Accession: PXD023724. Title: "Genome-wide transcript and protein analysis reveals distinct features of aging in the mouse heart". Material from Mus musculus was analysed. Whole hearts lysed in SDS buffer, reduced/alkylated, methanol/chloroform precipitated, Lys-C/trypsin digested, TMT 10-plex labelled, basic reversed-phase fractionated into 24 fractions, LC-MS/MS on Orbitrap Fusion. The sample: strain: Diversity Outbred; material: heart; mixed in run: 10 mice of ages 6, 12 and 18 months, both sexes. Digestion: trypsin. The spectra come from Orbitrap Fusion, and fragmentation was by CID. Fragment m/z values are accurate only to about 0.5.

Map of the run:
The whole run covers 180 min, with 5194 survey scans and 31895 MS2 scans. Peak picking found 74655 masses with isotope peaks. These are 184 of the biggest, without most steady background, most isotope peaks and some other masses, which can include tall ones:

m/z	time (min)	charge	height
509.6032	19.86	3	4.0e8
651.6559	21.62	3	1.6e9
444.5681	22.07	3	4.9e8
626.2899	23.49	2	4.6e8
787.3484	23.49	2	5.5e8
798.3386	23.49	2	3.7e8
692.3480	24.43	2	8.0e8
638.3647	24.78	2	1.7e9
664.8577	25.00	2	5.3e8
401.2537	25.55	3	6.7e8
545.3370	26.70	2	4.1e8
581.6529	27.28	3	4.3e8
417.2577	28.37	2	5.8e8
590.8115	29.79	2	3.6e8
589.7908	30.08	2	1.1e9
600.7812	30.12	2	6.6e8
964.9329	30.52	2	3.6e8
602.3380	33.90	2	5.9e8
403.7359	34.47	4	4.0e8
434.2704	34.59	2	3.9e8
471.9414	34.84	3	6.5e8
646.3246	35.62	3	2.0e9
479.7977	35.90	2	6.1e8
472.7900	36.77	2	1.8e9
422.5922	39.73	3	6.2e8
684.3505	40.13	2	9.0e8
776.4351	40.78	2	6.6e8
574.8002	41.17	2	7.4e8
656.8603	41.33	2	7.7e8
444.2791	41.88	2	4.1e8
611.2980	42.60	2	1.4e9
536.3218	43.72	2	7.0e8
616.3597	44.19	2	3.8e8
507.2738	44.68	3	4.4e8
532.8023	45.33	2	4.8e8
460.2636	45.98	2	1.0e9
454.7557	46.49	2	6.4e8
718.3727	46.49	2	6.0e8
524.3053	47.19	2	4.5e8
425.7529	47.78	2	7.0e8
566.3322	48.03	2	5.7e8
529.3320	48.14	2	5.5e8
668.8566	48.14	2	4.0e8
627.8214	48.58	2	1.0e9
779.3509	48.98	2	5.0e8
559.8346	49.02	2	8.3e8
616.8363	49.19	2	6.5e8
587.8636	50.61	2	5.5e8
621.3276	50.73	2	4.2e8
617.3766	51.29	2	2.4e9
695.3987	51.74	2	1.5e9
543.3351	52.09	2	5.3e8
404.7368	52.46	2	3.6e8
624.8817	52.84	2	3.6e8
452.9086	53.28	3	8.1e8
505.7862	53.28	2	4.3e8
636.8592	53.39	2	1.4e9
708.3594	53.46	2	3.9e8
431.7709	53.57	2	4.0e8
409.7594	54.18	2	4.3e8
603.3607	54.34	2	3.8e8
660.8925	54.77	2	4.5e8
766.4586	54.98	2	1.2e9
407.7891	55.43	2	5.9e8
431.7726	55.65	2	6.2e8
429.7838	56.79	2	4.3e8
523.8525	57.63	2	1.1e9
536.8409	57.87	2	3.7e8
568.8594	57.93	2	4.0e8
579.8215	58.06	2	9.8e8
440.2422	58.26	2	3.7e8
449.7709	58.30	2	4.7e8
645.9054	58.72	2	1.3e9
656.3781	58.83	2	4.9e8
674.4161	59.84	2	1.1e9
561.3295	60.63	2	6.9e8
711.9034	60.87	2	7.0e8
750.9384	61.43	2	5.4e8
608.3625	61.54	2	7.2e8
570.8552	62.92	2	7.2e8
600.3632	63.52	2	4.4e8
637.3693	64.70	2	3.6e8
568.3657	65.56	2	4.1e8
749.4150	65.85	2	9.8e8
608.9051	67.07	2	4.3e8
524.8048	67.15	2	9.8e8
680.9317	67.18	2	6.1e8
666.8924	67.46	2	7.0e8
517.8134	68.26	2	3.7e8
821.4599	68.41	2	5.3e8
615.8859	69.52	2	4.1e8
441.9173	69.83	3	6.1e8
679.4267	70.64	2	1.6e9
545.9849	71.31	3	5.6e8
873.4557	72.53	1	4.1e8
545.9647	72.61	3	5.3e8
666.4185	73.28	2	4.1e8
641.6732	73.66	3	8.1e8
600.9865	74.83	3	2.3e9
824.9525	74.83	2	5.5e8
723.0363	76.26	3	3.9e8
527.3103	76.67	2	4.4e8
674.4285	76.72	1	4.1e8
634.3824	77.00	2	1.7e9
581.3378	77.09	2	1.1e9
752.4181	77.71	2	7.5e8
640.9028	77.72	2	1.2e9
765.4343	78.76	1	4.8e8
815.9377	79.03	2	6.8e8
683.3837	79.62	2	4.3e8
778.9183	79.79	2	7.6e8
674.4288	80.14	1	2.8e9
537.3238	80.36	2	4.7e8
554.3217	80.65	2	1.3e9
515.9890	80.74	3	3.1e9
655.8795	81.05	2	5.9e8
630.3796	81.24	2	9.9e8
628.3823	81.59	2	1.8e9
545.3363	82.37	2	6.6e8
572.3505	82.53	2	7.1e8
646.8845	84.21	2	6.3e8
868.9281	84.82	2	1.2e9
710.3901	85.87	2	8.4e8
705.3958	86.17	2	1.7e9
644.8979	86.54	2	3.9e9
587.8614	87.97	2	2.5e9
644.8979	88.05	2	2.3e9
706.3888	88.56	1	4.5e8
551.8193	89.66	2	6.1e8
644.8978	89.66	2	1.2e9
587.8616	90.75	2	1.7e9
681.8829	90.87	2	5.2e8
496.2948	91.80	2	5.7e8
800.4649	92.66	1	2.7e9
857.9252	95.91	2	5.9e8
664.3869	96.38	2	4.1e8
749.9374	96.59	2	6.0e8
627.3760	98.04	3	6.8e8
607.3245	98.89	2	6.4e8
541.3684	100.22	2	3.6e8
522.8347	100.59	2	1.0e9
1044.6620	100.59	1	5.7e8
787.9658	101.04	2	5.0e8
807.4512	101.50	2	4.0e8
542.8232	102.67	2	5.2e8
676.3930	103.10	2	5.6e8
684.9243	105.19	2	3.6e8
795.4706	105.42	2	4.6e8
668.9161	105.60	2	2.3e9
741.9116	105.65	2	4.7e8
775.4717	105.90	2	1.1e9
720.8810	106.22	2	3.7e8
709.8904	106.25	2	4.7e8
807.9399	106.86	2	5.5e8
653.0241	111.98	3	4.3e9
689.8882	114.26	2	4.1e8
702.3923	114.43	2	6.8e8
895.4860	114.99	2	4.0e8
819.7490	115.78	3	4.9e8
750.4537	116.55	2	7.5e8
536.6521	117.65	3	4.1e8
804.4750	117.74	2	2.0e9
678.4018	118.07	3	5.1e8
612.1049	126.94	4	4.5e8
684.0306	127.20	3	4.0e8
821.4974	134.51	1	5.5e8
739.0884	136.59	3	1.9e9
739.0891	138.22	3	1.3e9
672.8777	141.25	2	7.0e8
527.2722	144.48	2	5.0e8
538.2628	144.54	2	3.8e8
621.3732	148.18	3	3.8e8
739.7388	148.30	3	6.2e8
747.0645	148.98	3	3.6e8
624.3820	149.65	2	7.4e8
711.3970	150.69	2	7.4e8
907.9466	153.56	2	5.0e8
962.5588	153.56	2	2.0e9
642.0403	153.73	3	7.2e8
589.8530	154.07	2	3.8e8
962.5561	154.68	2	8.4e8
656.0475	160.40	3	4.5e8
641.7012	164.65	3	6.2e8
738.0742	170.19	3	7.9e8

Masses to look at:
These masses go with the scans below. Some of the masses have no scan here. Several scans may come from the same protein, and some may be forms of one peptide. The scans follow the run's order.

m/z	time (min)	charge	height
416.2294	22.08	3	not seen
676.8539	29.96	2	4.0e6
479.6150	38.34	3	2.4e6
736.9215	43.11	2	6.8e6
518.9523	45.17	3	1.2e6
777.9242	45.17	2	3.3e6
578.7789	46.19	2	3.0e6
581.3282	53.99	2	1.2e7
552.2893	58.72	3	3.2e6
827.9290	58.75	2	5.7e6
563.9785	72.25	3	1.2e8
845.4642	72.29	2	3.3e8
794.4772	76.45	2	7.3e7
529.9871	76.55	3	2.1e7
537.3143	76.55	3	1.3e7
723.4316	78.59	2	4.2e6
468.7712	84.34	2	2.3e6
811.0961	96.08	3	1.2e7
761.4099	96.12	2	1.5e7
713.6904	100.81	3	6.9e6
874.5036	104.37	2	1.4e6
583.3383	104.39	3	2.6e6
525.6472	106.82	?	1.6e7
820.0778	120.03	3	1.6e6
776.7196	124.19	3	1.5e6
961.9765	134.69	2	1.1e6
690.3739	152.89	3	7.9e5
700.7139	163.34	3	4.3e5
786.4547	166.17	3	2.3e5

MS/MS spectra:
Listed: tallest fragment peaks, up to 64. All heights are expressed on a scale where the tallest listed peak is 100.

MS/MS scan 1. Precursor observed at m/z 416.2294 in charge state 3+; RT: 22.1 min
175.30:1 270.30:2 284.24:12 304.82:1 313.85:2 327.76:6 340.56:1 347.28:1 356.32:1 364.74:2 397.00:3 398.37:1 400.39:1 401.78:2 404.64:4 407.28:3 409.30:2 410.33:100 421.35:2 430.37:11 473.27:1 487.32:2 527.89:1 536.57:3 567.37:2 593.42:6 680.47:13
Top candidate: (tmt)-TVHSGDFVR, 99%
What each peak is: b(3)++ at 284.24; b(4)++ at 327.76; p-H2O+++ at 410.33; b(2) at 430.37; b(3) at 567.37; y(5) at 593.42; y(6) at 680.47

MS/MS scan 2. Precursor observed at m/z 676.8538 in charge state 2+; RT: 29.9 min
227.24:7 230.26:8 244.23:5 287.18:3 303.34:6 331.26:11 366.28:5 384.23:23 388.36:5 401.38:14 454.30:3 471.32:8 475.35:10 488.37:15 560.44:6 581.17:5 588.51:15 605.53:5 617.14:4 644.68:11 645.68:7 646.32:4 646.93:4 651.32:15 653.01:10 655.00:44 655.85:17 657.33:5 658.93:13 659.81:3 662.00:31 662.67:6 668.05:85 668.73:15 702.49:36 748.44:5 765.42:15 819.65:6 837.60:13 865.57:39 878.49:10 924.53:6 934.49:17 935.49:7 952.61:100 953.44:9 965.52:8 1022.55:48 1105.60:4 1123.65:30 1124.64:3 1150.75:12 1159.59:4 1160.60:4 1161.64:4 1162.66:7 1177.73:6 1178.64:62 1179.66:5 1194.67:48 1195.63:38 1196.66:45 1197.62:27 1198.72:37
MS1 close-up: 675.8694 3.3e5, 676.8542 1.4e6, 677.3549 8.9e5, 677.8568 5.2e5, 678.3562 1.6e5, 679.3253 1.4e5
Top candidate: (tmt)-TGSLNYSPER, 99%
What each peak is: y(2)-NH3 at 287.18; a(1) at 303.34; b(1) at 331.26; y(3)-NH3 at 384.23; b(2) at 388.36; y(3) at 401.38; y(4)-NH3 at 471.32; b(3) at 475.35; y(4) at 488.37; a(4) at 560.44; b(4) at 588.51; y(5) at 651.32; p-H2O++ at 668.05; p-NH3++ at 668.73; b(5) at 702.49; y(6)-NH3 at 748.44; y(6) at 765.42; a(6) at 837.60; b(6) at 865.57; y(7) at 878.49; a(7) at 924.53; b(7)-H2O at 934.49; b(7) at 952.61; b(7) 13C at 953.44; y(8) at 965.52; y(9) at 1022.55; b(9)-H2O at 1160.60; b(9) at 1178.64; b(9) 13C at 1179.66

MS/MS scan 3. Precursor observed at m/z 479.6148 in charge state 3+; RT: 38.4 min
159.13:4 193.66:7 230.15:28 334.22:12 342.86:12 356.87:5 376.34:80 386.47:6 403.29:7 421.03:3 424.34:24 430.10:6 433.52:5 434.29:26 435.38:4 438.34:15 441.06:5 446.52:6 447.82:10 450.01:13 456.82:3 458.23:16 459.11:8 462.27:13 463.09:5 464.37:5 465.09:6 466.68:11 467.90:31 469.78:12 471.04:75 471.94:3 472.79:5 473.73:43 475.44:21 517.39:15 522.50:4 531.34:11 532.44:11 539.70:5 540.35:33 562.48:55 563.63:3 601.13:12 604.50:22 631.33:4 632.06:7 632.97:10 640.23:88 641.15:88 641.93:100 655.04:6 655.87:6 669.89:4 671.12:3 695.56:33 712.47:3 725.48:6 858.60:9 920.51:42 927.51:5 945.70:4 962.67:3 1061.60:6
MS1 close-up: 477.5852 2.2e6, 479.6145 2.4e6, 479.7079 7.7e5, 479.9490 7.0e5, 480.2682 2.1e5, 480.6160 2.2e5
Top candidate: (tmt)-RYYYSVK(tmt), 98%
What each peak is: b(1)++ at 193.66; b(3)++ at 356.87; y(1) at 376.34; b(1) at 386.47; b(4)++ at 438.34; p-H2O+++ at 473.73; y(2) at 475.44; y(6)-H2O++ at 517.39; b(6)++ or b(2)-H2O at 531.34; y(3) at 562.48; y(3) 13C at 563.63; b(3) at 712.47; y(4) at 725.48; b(5) at 962.67; b(6) at 1061.60

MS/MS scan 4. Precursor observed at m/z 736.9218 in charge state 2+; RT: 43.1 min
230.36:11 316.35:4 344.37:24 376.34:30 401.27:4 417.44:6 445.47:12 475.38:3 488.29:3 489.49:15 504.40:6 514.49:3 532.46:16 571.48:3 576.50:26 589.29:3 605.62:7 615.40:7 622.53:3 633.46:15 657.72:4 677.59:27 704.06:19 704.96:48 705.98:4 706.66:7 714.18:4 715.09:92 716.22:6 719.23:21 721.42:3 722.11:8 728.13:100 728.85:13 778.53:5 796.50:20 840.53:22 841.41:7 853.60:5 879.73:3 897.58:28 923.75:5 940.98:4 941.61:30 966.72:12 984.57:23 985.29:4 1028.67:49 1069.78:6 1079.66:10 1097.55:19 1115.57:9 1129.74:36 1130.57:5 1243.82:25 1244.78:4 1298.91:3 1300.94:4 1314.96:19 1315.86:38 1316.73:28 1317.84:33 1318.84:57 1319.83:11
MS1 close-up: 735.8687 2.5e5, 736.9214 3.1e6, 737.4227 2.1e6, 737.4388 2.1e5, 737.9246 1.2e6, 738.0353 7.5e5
Top candidate: (tmt)-NTSTYTSLK(tmt), 99%
What each peak is: a(1) at 316.35; b(1) at 344.37; y(1) at 376.34; a(2) at 417.44; b(2) at 445.47; y(2) at 489.49; a(3) at 504.40; b(3)-H2O at 514.49; b(3) at 532.46; y(3) at 576.50; b(4)-H2O at 615.40; b(4) at 633.46; y(4) at 677.59; p-H2O++ at 728.13; p-NH3++ at 728.85; b(5)-H2O at 778.53; b(5) at 796.50; y(5) at 840.53; y(5) 13C at 841.41; b(6) at 897.58; y(6)-H2O at 923.75; y(6) at 941.61; b(7) at 984.57; y(7) at 1028.67; b(8)-H2O at 1079.66; b(8) at 1097.55; y(8) at 1129.74; y(8) 13C at 1130.57

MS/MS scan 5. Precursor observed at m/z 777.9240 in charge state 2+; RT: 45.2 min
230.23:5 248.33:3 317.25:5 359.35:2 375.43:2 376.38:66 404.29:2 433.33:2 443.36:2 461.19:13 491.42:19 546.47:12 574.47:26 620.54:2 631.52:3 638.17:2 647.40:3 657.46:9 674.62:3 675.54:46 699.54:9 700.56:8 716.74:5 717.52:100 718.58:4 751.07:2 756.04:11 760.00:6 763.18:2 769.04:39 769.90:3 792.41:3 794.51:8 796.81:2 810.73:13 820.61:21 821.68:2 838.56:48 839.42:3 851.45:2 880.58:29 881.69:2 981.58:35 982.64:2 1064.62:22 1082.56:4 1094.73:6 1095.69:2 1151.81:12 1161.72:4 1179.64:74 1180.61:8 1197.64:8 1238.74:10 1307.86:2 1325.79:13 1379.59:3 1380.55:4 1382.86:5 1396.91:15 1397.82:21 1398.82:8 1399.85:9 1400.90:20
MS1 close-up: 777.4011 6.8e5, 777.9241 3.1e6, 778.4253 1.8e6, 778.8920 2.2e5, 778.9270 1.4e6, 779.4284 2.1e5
Top candidate: (tmt)-SSGLTYPEDK(tmt), 99%
What each peak is: b(1) at 317.25; y(1)-NH3 at 359.35; y(1) or a(2) at 376.38; b(2) at 404.29; a(3) at 433.33; b(3)-H2O at 443.36; b(3) at 461.19; y(2) at 491.42; a(4) at 546.47; b(4) at 574.47; y(3) at 620.54; a(5) at 647.40; b(5)-H2O at 657.46; b(5) at 675.54; y(4)-H2O at 699.54; y(4) at 717.52; y(4) 13C at 718.58; p-H2O++ at 769.04; b(6)-H2O at 820.61; b(6)-H2O 13C at 821.68; b(6) at 838.56; b(6) 13C at 839.42; y(5) at 880.58; y(5) 13C at 881.69; y(6) at 981.58; y(6) 13C at 982.64; b(8) at 1064.62; y(7) at 1094.73; y(7) 13C at 1095.69; y(8) at 1151.81; b(9)-H2O at 1161.72; b(9) at 1179.64; b(9) 13C at 1180.61; y(9) at 1238.74

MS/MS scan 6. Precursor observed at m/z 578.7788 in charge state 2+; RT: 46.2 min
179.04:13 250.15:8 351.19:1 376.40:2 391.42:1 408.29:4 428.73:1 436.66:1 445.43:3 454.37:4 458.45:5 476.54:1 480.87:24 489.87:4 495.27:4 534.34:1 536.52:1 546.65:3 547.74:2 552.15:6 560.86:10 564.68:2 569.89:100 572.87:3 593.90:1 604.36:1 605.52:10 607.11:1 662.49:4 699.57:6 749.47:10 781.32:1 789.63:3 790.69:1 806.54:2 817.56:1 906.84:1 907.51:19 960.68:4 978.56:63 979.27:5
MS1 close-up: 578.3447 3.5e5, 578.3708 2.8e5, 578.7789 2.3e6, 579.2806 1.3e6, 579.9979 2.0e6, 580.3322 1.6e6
Top candidate: (tmt)-EVFGSGTAC(cam), 99%
What each peak is: y(1) at 179.04; y(2) at 250.15; y(3) at 351.19; y(4) at 408.29; b(2) at 458.45; y(5) at 495.27; y(6) at 552.15; p-H2O++ at 569.89; b(3) at 605.52; b(4) at 662.49; y(7) at 699.57; b(5) at 749.47; b(6) at 806.54; b(7) at 907.51; b(8)-H2O at 960.68; b(8) at 978.56

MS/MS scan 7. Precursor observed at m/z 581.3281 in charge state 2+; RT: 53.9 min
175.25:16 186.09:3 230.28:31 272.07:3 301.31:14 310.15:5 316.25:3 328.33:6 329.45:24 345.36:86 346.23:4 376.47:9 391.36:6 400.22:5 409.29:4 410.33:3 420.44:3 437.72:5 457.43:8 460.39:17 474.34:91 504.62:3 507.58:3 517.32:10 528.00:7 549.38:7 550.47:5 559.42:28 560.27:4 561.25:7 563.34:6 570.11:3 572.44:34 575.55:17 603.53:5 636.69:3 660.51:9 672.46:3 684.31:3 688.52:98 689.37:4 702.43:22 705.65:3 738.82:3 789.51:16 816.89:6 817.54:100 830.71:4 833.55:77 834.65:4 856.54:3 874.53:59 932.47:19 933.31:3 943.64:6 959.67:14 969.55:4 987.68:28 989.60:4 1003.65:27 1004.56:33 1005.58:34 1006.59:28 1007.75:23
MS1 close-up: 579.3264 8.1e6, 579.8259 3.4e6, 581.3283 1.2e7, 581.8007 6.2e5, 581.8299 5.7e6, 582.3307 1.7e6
Top candidate: (tmt)-VMVEEGLR, 99%
What each peak is: y(1) at 175.25; a(1) at 301.31; y(3)-NH3 at 328.33; b(1) at 329.45; y(3) at 345.36; y(4)-NH3 at 457.43; b(2) at 460.39; y(4) at 474.34; b(3) at 559.42; b(3) 13C at 560.27; p-H2O++ at 572.44; y(5) at 603.53; a(4) at 660.51; b(4) at 688.52; b(4) 13C at 689.37; y(6) at 702.43; a(5) at 789.51; b(5) at 817.54; y(7) at 833.55; y(7) 13C at 834.65; b(6)-H2O at 856.54; b(6) at 874.53; a(7) at 959.67; b(7)-H2O at 969.55; b(7) at 987.68

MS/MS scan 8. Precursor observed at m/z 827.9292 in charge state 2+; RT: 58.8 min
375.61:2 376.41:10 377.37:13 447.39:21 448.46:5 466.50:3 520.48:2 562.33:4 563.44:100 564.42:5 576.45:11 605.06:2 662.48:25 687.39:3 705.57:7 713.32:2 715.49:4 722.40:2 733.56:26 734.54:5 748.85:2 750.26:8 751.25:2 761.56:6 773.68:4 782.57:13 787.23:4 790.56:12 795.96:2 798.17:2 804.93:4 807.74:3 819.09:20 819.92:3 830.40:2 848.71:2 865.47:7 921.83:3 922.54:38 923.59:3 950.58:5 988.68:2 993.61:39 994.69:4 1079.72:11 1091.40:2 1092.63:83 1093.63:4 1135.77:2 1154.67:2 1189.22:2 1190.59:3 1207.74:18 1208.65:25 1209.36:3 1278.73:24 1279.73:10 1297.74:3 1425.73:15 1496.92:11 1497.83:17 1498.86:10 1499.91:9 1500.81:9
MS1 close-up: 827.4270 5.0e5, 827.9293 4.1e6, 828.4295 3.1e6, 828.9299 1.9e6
Top candidate: (tmt)-FADVAGC(cam)EEAK(tmt), 99%
What each peak is: y(1) at 376.41; b(1) at 377.37; y(2) at 447.39; b(3) at 563.44; b(3) 13C at 564.42; y(3) at 576.45; b(4) at 662.48; y(4) at 705.57; b(5)-H2O at 715.49; b(5) at 733.56; b(5) 13C at 734.54; b(6) at 790.56; p-H2O++ at 819.09; y(5) at 865.47; y(6) at 922.54; y(6) 13C at 923.59; b(7) at 950.58; y(7) at 993.61; y(7) 13C at 994.69; b(8) at 1079.72; y(8) at 1092.63; y(8) 13C at 1093.63; y(9) at 1207.74; b(9) at 1208.65; y(10) at 1278.73; b(10) at 1279.73

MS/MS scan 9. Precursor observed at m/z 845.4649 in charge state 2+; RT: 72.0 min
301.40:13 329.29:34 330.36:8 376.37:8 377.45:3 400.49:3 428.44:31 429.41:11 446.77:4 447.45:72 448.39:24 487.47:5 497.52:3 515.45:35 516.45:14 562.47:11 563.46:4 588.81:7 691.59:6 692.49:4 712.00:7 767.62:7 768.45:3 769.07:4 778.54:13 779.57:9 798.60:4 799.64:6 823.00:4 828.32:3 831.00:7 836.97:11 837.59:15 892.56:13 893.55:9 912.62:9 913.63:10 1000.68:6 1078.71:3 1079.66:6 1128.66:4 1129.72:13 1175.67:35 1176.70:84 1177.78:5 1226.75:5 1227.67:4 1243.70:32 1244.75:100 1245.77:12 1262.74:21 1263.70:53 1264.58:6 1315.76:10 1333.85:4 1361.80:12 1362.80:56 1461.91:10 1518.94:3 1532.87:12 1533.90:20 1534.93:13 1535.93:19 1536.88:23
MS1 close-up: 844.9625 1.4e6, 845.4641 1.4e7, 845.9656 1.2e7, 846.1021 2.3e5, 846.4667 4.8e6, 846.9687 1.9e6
Top candidate: (tmt)-VVSPWNSEDAK(tmt), 99%
What each peak is: a(1) at 301.40; b(1) at 329.29; y(1) at 376.37; a(2) at 400.49; b(2) at 428.44; y(6)++ at 446.77; y(2) at 447.45; y(2) 13C at 448.39; a(3) at 487.47; b(3)-H2O at 497.52; b(3) at 515.45; b(3) 13C at 516.45; y(3) at 562.47; y(3) 13C at 563.46; y(4) at 691.59; y(5) at 778.54; b(5) at 798.60; y(6) at 892.56; y(6) 13C at 893.55; b(6) at 912.62; y(7) at 1078.71; b(8) at 1128.66; y(8) at 1175.67; b(9)-NH3 at 1226.75; b(9)-NH3 13C at 1227.67; b(9) at 1243.70; y(9) at 1262.74; y(10) at 1361.80

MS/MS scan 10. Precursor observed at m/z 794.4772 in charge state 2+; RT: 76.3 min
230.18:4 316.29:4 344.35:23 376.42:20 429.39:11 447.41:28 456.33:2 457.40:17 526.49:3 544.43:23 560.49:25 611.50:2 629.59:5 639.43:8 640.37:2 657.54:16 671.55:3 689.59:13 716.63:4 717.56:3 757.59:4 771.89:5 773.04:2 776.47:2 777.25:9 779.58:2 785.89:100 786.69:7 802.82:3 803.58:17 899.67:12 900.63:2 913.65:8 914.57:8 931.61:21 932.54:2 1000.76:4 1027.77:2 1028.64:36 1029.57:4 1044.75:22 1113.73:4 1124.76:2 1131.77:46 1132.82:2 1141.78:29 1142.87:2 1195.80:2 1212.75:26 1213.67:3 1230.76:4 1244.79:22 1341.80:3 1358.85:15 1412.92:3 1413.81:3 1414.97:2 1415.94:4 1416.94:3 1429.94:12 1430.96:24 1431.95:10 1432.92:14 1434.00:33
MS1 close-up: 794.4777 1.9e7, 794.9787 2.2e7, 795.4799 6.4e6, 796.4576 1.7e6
Top candidate: (tmt)-NLSLQNEIAK(tmt), 99%
What each peak is: a(1) at 316.29; b(1) at 344.35; y(1) at 376.42; a(2) or y(2)-H2O at 429.39; y(2) at 447.41; b(2) at 457.40; b(3)-H2O at 526.49; b(3) at 544.43; y(3) at 560.49; a(4) at 629.59; b(4)-H2O at 639.43; b(4) at 657.54; y(4)-H2O at 671.55; y(4) at 689.59; a(5) at 757.59; p-H2O++ at 785.89; y(5) at 803.58; b(6) at 899.67; b(6) 13C at 900.63; y(6)-H2O at 913.65; y(6) at 931.61; y(6) 13C at 932.54; a(7) at 1000.76; y(7)-NH3 at 1027.77; b(7) at 1028.64; b(7) 13C at 1029.57; y(7) at 1044.75; b(8)-NH3 at 1124.76; y(8) at 1131.77; y(8) 13C at 1132.82; b(8) at 1141.78; b(8) 13C at 1142.87; b(9)-NH3 at 1195.80; b(9) at 1212.75; b(9) 13C at 1213.67; y(9) at 1244.79

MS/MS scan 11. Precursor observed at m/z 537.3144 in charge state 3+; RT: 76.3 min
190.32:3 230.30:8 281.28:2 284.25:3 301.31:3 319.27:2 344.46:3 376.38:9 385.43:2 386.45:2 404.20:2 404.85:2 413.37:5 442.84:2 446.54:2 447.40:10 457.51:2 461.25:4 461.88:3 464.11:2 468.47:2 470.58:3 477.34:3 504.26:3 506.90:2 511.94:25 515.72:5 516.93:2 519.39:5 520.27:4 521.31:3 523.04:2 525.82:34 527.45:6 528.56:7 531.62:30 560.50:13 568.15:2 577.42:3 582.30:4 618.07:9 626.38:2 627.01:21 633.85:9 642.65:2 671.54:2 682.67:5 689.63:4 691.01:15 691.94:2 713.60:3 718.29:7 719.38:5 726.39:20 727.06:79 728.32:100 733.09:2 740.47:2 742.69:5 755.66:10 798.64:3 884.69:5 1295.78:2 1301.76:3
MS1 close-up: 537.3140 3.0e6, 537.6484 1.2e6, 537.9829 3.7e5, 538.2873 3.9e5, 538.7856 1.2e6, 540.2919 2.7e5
Against scan 10, this peptide measures about 21.98 Da heavier. Recurring here: scan 10's b(1), b(2), y(1), y(2) and y(3).
Top candidate: (tmt)-NLSLQNEIAK(tmt) + a sodium ion in place of a proton (+21.982 Da) (site open), 90%
What each peak is: b(1) at 344.46; y(1) at 376.38; y(5)++ at 413.37; y(2) at 447.40; b(2) at 457.51; y(6)++ at 477.34; b(7)++ at 525.82; b(3)-NH3 at 527.45; p-H2O+++ at 531.62; y(3) at 560.50; y(8)++ at 577.42; b(8)++ at 582.30; b(9)++ at 618.07; y(9)++ at 633.85

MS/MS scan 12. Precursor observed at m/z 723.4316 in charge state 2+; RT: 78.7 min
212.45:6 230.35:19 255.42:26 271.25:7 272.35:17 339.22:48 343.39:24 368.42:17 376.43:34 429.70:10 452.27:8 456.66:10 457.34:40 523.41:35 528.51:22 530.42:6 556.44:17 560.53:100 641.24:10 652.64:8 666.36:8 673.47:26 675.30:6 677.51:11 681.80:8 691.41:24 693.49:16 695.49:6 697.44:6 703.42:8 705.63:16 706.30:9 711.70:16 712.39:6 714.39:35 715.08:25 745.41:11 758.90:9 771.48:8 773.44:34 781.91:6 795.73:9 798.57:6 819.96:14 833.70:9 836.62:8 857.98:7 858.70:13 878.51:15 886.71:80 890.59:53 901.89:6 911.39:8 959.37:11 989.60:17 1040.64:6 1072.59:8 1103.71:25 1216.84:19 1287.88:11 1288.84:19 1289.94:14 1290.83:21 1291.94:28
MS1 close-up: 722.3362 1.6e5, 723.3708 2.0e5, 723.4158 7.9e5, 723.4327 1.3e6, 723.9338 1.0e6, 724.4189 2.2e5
Top candidate: (tmt)-LNVGC(cam)IPSK(tmt), 99%
What each peak is: b(1) at 343.39; y(1) at 376.43; b(2) at 457.34; a(3) at 528.51; b(3) at 556.44; y(3) at 560.53; y(4) at 673.47; p-H2O++ at 714.39; b(5) at 773.44; y(5) at 833.70; b(6) at 886.71; y(6) at 890.59; y(7) at 989.60; y(8) at 1103.71

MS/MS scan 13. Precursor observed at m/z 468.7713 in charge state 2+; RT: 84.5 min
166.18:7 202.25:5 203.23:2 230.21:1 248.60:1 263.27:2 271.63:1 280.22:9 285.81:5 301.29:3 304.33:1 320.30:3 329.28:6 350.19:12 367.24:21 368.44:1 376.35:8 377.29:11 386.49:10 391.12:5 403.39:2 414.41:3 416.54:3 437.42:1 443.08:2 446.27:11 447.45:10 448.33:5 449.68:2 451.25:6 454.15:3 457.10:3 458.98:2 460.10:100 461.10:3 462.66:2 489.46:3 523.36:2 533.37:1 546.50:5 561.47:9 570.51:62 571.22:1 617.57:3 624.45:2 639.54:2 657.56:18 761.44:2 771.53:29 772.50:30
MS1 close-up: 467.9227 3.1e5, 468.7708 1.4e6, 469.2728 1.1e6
Top candidate: (tmt)-ALGVSNF, 95%
What each peak is: y(1) at 166.18; y(2) at 280.22; b(1) at 301.29; y(3)-NH3 at 350.19; y(3) at 367.24; a(2) at 386.49; b(2) at 414.41; p-H2O++ at 460.10; b(4) at 570.51; b(5)-H2O at 639.54; b(5) at 657.56; b(6) at 771.53

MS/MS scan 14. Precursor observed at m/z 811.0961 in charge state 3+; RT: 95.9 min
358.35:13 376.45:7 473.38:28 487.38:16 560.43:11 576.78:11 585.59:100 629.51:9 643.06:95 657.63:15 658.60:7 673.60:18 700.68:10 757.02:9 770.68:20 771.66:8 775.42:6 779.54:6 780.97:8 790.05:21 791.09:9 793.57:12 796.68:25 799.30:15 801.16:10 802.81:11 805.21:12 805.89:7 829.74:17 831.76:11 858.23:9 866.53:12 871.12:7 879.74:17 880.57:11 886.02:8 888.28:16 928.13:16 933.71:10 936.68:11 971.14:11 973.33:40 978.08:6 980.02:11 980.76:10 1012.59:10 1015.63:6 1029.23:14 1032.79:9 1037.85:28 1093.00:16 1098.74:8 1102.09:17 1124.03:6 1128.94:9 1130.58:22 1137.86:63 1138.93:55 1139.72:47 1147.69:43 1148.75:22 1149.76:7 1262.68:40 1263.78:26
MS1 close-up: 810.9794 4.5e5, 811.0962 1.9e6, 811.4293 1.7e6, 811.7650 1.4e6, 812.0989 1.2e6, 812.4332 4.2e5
Top candidate: unknown

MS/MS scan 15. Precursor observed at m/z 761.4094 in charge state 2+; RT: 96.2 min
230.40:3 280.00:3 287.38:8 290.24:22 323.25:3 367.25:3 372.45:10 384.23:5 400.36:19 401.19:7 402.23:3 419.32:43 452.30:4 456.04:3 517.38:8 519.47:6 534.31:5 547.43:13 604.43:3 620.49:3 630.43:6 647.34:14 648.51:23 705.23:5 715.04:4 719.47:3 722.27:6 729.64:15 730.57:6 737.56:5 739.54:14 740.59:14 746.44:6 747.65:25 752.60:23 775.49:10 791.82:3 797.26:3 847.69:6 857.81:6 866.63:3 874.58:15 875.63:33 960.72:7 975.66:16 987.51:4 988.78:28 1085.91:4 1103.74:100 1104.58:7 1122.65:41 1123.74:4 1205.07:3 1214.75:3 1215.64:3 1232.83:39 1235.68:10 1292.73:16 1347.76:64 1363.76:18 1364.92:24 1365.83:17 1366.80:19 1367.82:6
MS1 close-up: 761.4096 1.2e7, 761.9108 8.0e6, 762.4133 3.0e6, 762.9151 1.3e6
Top candidate: (tmt)-GIFTVQIDEDR, 99%
What each peak is: b(1) at 287.38; y(2) at 290.24; a(2) at 372.45; b(2) at 400.36; y(3) at 419.32; y(4)-NH3 at 517.38; a(3) at 519.47; y(4) at 534.31; b(3) at 547.43; a(4) at 620.49; y(5) at 647.34; b(4) at 648.51; b(5)-H2O at 729.64; b(5) at 747.65; p-H2O++ at 752.60; y(6) at 775.49; a(6) at 847.69; y(7) at 874.58; b(6) at 875.63; a(7) at 960.72; y(8) at 975.66; b(7) at 988.78; b(8) at 1103.74; y(9) at 1122.65; y(9) 13C at 1123.74; b(9)-H2O at 1214.75; b(9) at 1232.83; y(10) at 1235.68; b(10) at 1347.76

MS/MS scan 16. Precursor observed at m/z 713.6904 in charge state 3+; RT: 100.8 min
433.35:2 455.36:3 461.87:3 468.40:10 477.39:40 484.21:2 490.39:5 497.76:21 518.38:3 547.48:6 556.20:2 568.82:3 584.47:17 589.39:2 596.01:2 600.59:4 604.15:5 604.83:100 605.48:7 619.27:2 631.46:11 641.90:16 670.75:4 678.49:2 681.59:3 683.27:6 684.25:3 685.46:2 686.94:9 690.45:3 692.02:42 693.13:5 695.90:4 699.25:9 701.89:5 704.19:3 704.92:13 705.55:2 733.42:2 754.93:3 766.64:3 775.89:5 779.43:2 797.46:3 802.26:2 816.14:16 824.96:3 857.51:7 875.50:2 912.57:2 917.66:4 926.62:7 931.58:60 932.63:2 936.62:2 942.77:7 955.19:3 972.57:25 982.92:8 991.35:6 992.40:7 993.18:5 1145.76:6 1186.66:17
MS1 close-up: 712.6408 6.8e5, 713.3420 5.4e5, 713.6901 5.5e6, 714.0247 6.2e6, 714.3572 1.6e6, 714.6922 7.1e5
Top candidate: (tmt)-C(cam)QLPEDVDPTSVTSALR, carrying a sodium ion in place of a proton (+21.982 Da) at an undetermined site, 90%
What each peak is: a(2) at 490.39; b(2) at 518.38; y(5) at 547.48; y(11)++ at 584.47; b(8)++ at 604.83; b(3) at 631.46; y(12)++ at 641.90; y(7) at 733.42; y(14)++ at 754.93; b(5) at 857.51; y(16)++ at 875.50; y(9) at 931.58; y(9) 13C at 932.63; b(6) at 972.57; b(16)++ at 982.92

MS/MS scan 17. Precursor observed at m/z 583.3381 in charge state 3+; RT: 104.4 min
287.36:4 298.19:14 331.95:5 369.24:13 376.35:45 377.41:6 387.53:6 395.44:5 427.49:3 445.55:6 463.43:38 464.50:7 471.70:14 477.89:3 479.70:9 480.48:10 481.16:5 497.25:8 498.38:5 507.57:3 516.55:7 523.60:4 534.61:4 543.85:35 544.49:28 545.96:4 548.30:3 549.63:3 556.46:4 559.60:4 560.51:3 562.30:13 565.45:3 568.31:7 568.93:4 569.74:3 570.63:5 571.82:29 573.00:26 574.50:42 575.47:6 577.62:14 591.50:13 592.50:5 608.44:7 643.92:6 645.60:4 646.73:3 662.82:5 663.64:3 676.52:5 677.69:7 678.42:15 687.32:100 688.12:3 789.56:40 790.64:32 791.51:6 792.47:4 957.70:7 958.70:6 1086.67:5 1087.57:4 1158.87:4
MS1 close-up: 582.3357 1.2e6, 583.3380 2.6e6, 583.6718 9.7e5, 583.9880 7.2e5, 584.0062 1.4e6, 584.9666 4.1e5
Top candidate: (tmt)-VAFELPAEAQSK(tmt), 99%
What each peak is: y(1) at 376.35; y(1) 13C at 377.41; y(2) at 463.43; y(2) 13C at 464.50; y(7)-H2O++ or y(7)-NH3++ at 471.70; b(7)++ at 479.70; y(7)++ at 480.48; b(8)++ at 543.85; p-H2O+++ at 577.62; y(3) at 591.50; y(3) 13C at 592.50; b(4) at 676.52; b(11)++ at 687.32; b(5) at 789.56; b(7) at 957.70; b(8) at 1086.67

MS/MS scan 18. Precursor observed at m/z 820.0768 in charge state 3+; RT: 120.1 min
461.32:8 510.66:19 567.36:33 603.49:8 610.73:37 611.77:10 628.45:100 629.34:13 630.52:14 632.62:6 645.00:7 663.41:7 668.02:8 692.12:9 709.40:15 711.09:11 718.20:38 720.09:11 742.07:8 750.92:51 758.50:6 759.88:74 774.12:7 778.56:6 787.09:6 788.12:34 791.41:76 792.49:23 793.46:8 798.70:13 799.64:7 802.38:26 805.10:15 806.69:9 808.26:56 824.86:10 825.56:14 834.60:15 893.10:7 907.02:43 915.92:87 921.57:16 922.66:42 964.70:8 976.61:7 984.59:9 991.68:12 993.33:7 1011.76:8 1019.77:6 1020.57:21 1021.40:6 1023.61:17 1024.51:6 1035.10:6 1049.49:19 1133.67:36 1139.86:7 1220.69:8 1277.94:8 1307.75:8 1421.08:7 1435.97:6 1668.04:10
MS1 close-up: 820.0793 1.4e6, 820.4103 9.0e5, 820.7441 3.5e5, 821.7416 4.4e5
Top candidate: (tmt)-DLYANN(deam)VLSGGTTMYPGIADR, 65%; or (tmt)-DLYAN(deam)NVLSGGTTMYPGIADR, 30%
What each peak is (first sequence): b(8)++ at 567.36; b(3)-H2O at 603.49; y(6) at 628.45; y(6) 13C at 629.34; b(10)-H2O++ at 630.52; y(13)++ at 663.41; b(11)++ at 668.02; b(12)-H2O++ at 709.40; y(14)-H2O++ at 711.09; b(12)++ at 718.20; y(14)++ at 720.09; a(5) at 778.56; y(7) at 791.41; y(7) 13C at 792.49; b(14)-H2O++ at 825.56; b(14)++ at 834.60; b(15)-H2O++ at 907.02; b(15)++ at 915.92; b(6) at 921.57; y(8) at 922.66; b(16)++ at 964.70; b(17)++ at 993.33; b(7) at 1020.57; b(7) 13C at 1021.40; y(9) at 1023.61; y(9) 13C at 1024.51; b(8) at 1133.67; b(9) at 1220.69; y(13)-H2O at 1307.75; b(12) at 1435.97; b(14) at 1668.04

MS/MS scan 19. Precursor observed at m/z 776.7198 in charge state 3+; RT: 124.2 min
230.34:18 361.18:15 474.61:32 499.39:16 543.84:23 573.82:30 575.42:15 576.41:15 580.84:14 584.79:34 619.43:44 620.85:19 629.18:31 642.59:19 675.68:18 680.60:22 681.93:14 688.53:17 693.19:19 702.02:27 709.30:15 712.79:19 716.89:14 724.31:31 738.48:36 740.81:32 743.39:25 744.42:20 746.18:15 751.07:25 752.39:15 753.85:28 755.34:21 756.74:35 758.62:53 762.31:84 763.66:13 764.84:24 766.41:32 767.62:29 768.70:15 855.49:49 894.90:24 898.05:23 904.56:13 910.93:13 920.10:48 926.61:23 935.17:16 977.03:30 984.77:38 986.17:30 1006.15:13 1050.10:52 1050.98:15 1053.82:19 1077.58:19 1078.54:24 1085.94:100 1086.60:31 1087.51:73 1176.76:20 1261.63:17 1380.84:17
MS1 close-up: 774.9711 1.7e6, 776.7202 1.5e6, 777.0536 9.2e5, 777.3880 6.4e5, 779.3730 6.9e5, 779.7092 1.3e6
Top candidate: none found

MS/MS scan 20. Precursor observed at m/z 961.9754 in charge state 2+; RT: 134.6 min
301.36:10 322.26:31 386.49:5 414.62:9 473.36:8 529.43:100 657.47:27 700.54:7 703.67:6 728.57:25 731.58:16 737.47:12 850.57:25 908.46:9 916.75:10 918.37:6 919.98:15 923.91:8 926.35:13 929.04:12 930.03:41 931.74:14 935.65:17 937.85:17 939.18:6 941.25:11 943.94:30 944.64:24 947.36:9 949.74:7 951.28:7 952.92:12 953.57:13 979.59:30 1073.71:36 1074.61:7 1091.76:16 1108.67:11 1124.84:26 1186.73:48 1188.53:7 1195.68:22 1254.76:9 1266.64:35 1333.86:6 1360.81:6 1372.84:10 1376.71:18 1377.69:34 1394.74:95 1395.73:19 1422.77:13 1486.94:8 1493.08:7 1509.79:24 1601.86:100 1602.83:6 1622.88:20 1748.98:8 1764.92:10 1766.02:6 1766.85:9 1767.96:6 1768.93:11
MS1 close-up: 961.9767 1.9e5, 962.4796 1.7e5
Top candidate: (tmt)-ALDQASEEIWNDFR, 99%
What each peak is: b(1) at 301.36; y(2) at 322.26; a(2) at 386.49; b(3) at 529.43; b(4) at 657.47; a(5) at 700.54; b(5) at 728.57; y(5) at 737.47; y(6) at 850.57; b(7) at 944.64; p-H2O++ at 952.92; y(7) at 979.59; b(8) at 1073.71; b(8) 13C at 1074.61; y(8) at 1108.67; b(9) at 1186.73; y(9) at 1195.68; y(10) at 1266.64; b(10) at 1372.84; y(11)-H2O at 1376.71; y(11)-NH3 at 1377.69; y(11) at 1394.74; y(11) 13C at 1395.73; b(11) at 1486.94; y(12) at 1509.79; b(12) at 1601.86; b(12) 13C at 1602.83; y(13) at 1622.88; b(13) at 1748.98

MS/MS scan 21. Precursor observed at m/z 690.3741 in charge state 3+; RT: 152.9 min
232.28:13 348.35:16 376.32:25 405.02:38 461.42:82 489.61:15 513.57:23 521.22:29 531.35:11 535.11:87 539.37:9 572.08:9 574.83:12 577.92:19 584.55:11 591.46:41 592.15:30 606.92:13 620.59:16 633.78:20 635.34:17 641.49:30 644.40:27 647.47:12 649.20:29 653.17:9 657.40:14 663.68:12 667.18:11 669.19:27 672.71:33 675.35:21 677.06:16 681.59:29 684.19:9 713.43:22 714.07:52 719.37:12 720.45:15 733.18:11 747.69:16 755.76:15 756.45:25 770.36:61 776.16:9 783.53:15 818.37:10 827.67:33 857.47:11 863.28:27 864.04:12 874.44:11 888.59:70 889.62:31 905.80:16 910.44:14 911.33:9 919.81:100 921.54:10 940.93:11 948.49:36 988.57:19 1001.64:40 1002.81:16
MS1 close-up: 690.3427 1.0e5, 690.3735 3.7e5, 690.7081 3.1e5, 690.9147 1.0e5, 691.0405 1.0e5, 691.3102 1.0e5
Top candidate: (tmt)-HAPC(cam)ILFIDEIDAIGR, 99%
What each peak is: y(2) at 232.28; b(4)++ at 348.35; b(5)++ at 405.02; b(6)++ at 461.42; y(5) at 531.35; b(7)++ at 535.11; y(10)++ at 574.83; b(8)++ at 591.46; y(6) at 644.40; b(9)++ at 649.20; b(10)++ at 713.43; y(7)-NH3 at 756.45; b(11)++ at 770.36; b(12)++ at 827.67; b(13)++ at 863.28; y(8) at 888.59; y(8) 13C at 889.62; b(14)++ at 919.81; b(6) at 921.54; b(15)++ at 948.49; y(9) at 1001.64; y(9) 13C at 1002.81

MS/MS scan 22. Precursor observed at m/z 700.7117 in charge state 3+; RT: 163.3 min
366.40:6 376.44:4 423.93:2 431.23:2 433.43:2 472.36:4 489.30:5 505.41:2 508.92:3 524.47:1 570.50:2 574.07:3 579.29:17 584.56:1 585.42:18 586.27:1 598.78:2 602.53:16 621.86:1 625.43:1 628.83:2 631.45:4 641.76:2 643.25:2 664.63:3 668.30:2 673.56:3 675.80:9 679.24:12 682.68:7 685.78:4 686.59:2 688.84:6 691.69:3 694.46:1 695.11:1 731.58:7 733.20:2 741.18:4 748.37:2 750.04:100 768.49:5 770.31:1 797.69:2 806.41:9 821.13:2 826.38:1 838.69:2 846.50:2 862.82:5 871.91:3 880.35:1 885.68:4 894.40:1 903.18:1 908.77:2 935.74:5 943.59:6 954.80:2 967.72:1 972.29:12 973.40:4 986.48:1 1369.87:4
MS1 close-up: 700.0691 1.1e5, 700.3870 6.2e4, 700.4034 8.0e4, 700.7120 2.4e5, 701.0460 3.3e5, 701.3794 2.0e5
Top candidate: ANVGFLPPFPTLDPEEK(tmt), 99%
What each peak is: y(4)++ at 366.40; y(1) at 376.44; b(5) at 489.30; y(2) at 505.41; y(8)++ at 579.29; b(6)-NH3 at 585.42; b(6)-NH3 13C at 586.27; b(6) at 602.53; y(4) at 731.58; y(11)-H2O++ at 741.18; y(11)++ at 750.04; y(12)++ at 806.41; b(9) at 943.59; b(13) at 1369.87

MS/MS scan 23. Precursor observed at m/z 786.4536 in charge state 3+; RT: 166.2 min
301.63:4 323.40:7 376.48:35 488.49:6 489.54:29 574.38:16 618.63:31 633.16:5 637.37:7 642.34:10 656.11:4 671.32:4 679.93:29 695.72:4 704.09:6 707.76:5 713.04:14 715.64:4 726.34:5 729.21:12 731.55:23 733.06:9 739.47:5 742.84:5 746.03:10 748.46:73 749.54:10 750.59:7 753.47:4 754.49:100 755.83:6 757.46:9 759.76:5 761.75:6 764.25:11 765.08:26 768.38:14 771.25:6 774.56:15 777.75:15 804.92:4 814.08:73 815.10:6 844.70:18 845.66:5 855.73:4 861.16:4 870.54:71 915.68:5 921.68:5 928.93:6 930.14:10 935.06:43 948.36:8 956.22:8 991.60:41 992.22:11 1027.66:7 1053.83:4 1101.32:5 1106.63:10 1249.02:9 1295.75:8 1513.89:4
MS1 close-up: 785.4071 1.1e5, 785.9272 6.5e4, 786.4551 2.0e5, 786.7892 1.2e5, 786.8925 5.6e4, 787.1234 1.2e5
Top candidate: (tmt)-WSAPGSSPQLTTAILEIK(tmt), 99%
What each peak is: y(1) at 376.48; y(2) at 489.54; b(3) at 574.38; y(3) at 618.63; y(10)++ at 679.93; b(12)-H2O++ at 713.04; y(4) at 731.55; b(13)-H2O++ at 748.46; b(13)++ at 757.46; b(14)++ at 814.08; y(5) at 844.70; y(5) 13C at 845.66; b(15)++ at 870.54; y(6) at 915.68; b(16)++ at 935.06; b(17)++ at 991.60; b(13) at 1513.89

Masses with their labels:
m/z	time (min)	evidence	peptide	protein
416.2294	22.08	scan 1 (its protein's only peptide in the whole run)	(tmt)-TVHSGDFVR	Fkbp9 (rests on one peptide)
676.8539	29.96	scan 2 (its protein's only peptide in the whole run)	(tmt)-TGSLNYSPER	Scn7a (rests on one peptide)
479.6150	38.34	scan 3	(tmt)-RYYYSVK(tmt)	Lama2
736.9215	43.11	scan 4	(tmt)-NTSTYTSLK(tmt)	Pnpla8
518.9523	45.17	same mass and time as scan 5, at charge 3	(tmt)-SSGLTYPEDK(tmt)	Ubr3
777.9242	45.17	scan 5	(tmt)-SSGLTYPEDK(tmt)	Ubr3
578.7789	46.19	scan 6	(tmt)-EVFGSGTAC(cam)	Bcat2
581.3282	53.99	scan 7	(tmt)-VMVEEGLR	Abhd16a
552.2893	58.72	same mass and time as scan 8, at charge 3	(tmt)-FADVAGC(cam)EEAK(tmt)	Afg3l1
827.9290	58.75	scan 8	(tmt)-FADVAGC(cam)EEAK(tmt)	Afg3l1
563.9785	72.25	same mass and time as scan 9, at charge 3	(tmt)-VVSPWNSEDAK(tmt)	Pdhb
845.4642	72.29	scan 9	(tmt)-VVSPWNSEDAK(tmt)	Pdhb
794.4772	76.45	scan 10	(tmt)-NLSLQNEIAK(tmt)	Pkp2
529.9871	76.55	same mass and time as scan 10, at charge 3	(tmt)-NLSLQNEIAK(tmt)	Pkp2
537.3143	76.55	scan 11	(tmt)-NLSLQNEIAK(tmt) with a sodium ion in place of a proton (+21.982 Da) (unlocalised)	Pkp2
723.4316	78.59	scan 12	(tmt)-LNVGC(cam)IPSK(tmt)	Dld
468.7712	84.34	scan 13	(tmt)-ALGVSNF	Akr1b8
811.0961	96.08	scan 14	unknown	-
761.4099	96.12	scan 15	(tmt)-GIFTVQIDEDR	Lama2
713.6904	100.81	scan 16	(tmt)-C(cam)QLPEDVDPTSVTSALR with a sodium ion in place of a proton (+21.982 Da); the site is not settled	Hspb7
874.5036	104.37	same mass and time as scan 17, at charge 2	(tmt)-VAFELPAEAQSK(tmt)	Pdhb
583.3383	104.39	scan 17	(tmt)-VAFELPAEAQSK(tmt)	Pdhb
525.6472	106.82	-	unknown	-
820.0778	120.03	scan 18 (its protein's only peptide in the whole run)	(tmt)-DLYANN(deam)VLSGGTTMYPGIADR (site uncertain)	Acta2 (or a close relative) (rests on one peptide)
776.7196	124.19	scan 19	unknown	-
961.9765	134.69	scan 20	(tmt)-ALDQASEEIWNDFR	Metap2
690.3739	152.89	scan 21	(tmt)-HAPC(cam)ILFIDEIDAIGR	Afg3l1
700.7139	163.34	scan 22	ANVGFLPPFPTLDPEEK(tmt)	Afm
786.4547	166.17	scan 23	(tmt)-WSAPGSSPQLTTAILEIK(tmt)	Ubr3

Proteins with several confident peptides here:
- Scans 3 and 15: 2 peptides of Laminin subunit alpha-2 (Lama2, Q60675). These scans cover residues 269-275 and 2629-2639 of its 3118 residues.
- Scans 5 and 23: 2 peptides of E3 ubiquitin-protein ligase UBR3 (Ubr3, Q5U430). These scans cover residues 302-311 and 1069-1086 of its 1889 residues.
- Scans 8 and 21: 2 peptides of Mitochondrial inner membrane m-AAA protease component AFG3L1 (Afg3l1, Q920A7). These scans cover residues 299-309 and 391-406 of its 789 residues.
- Scans 9 and 17: 2 peptides of Pyruvate dehydrogenase E1 component subunit beta, mitochondrial (Pdhb, Q9D051). These scans cover residues 174-184 and 208-219 of its 359 residues.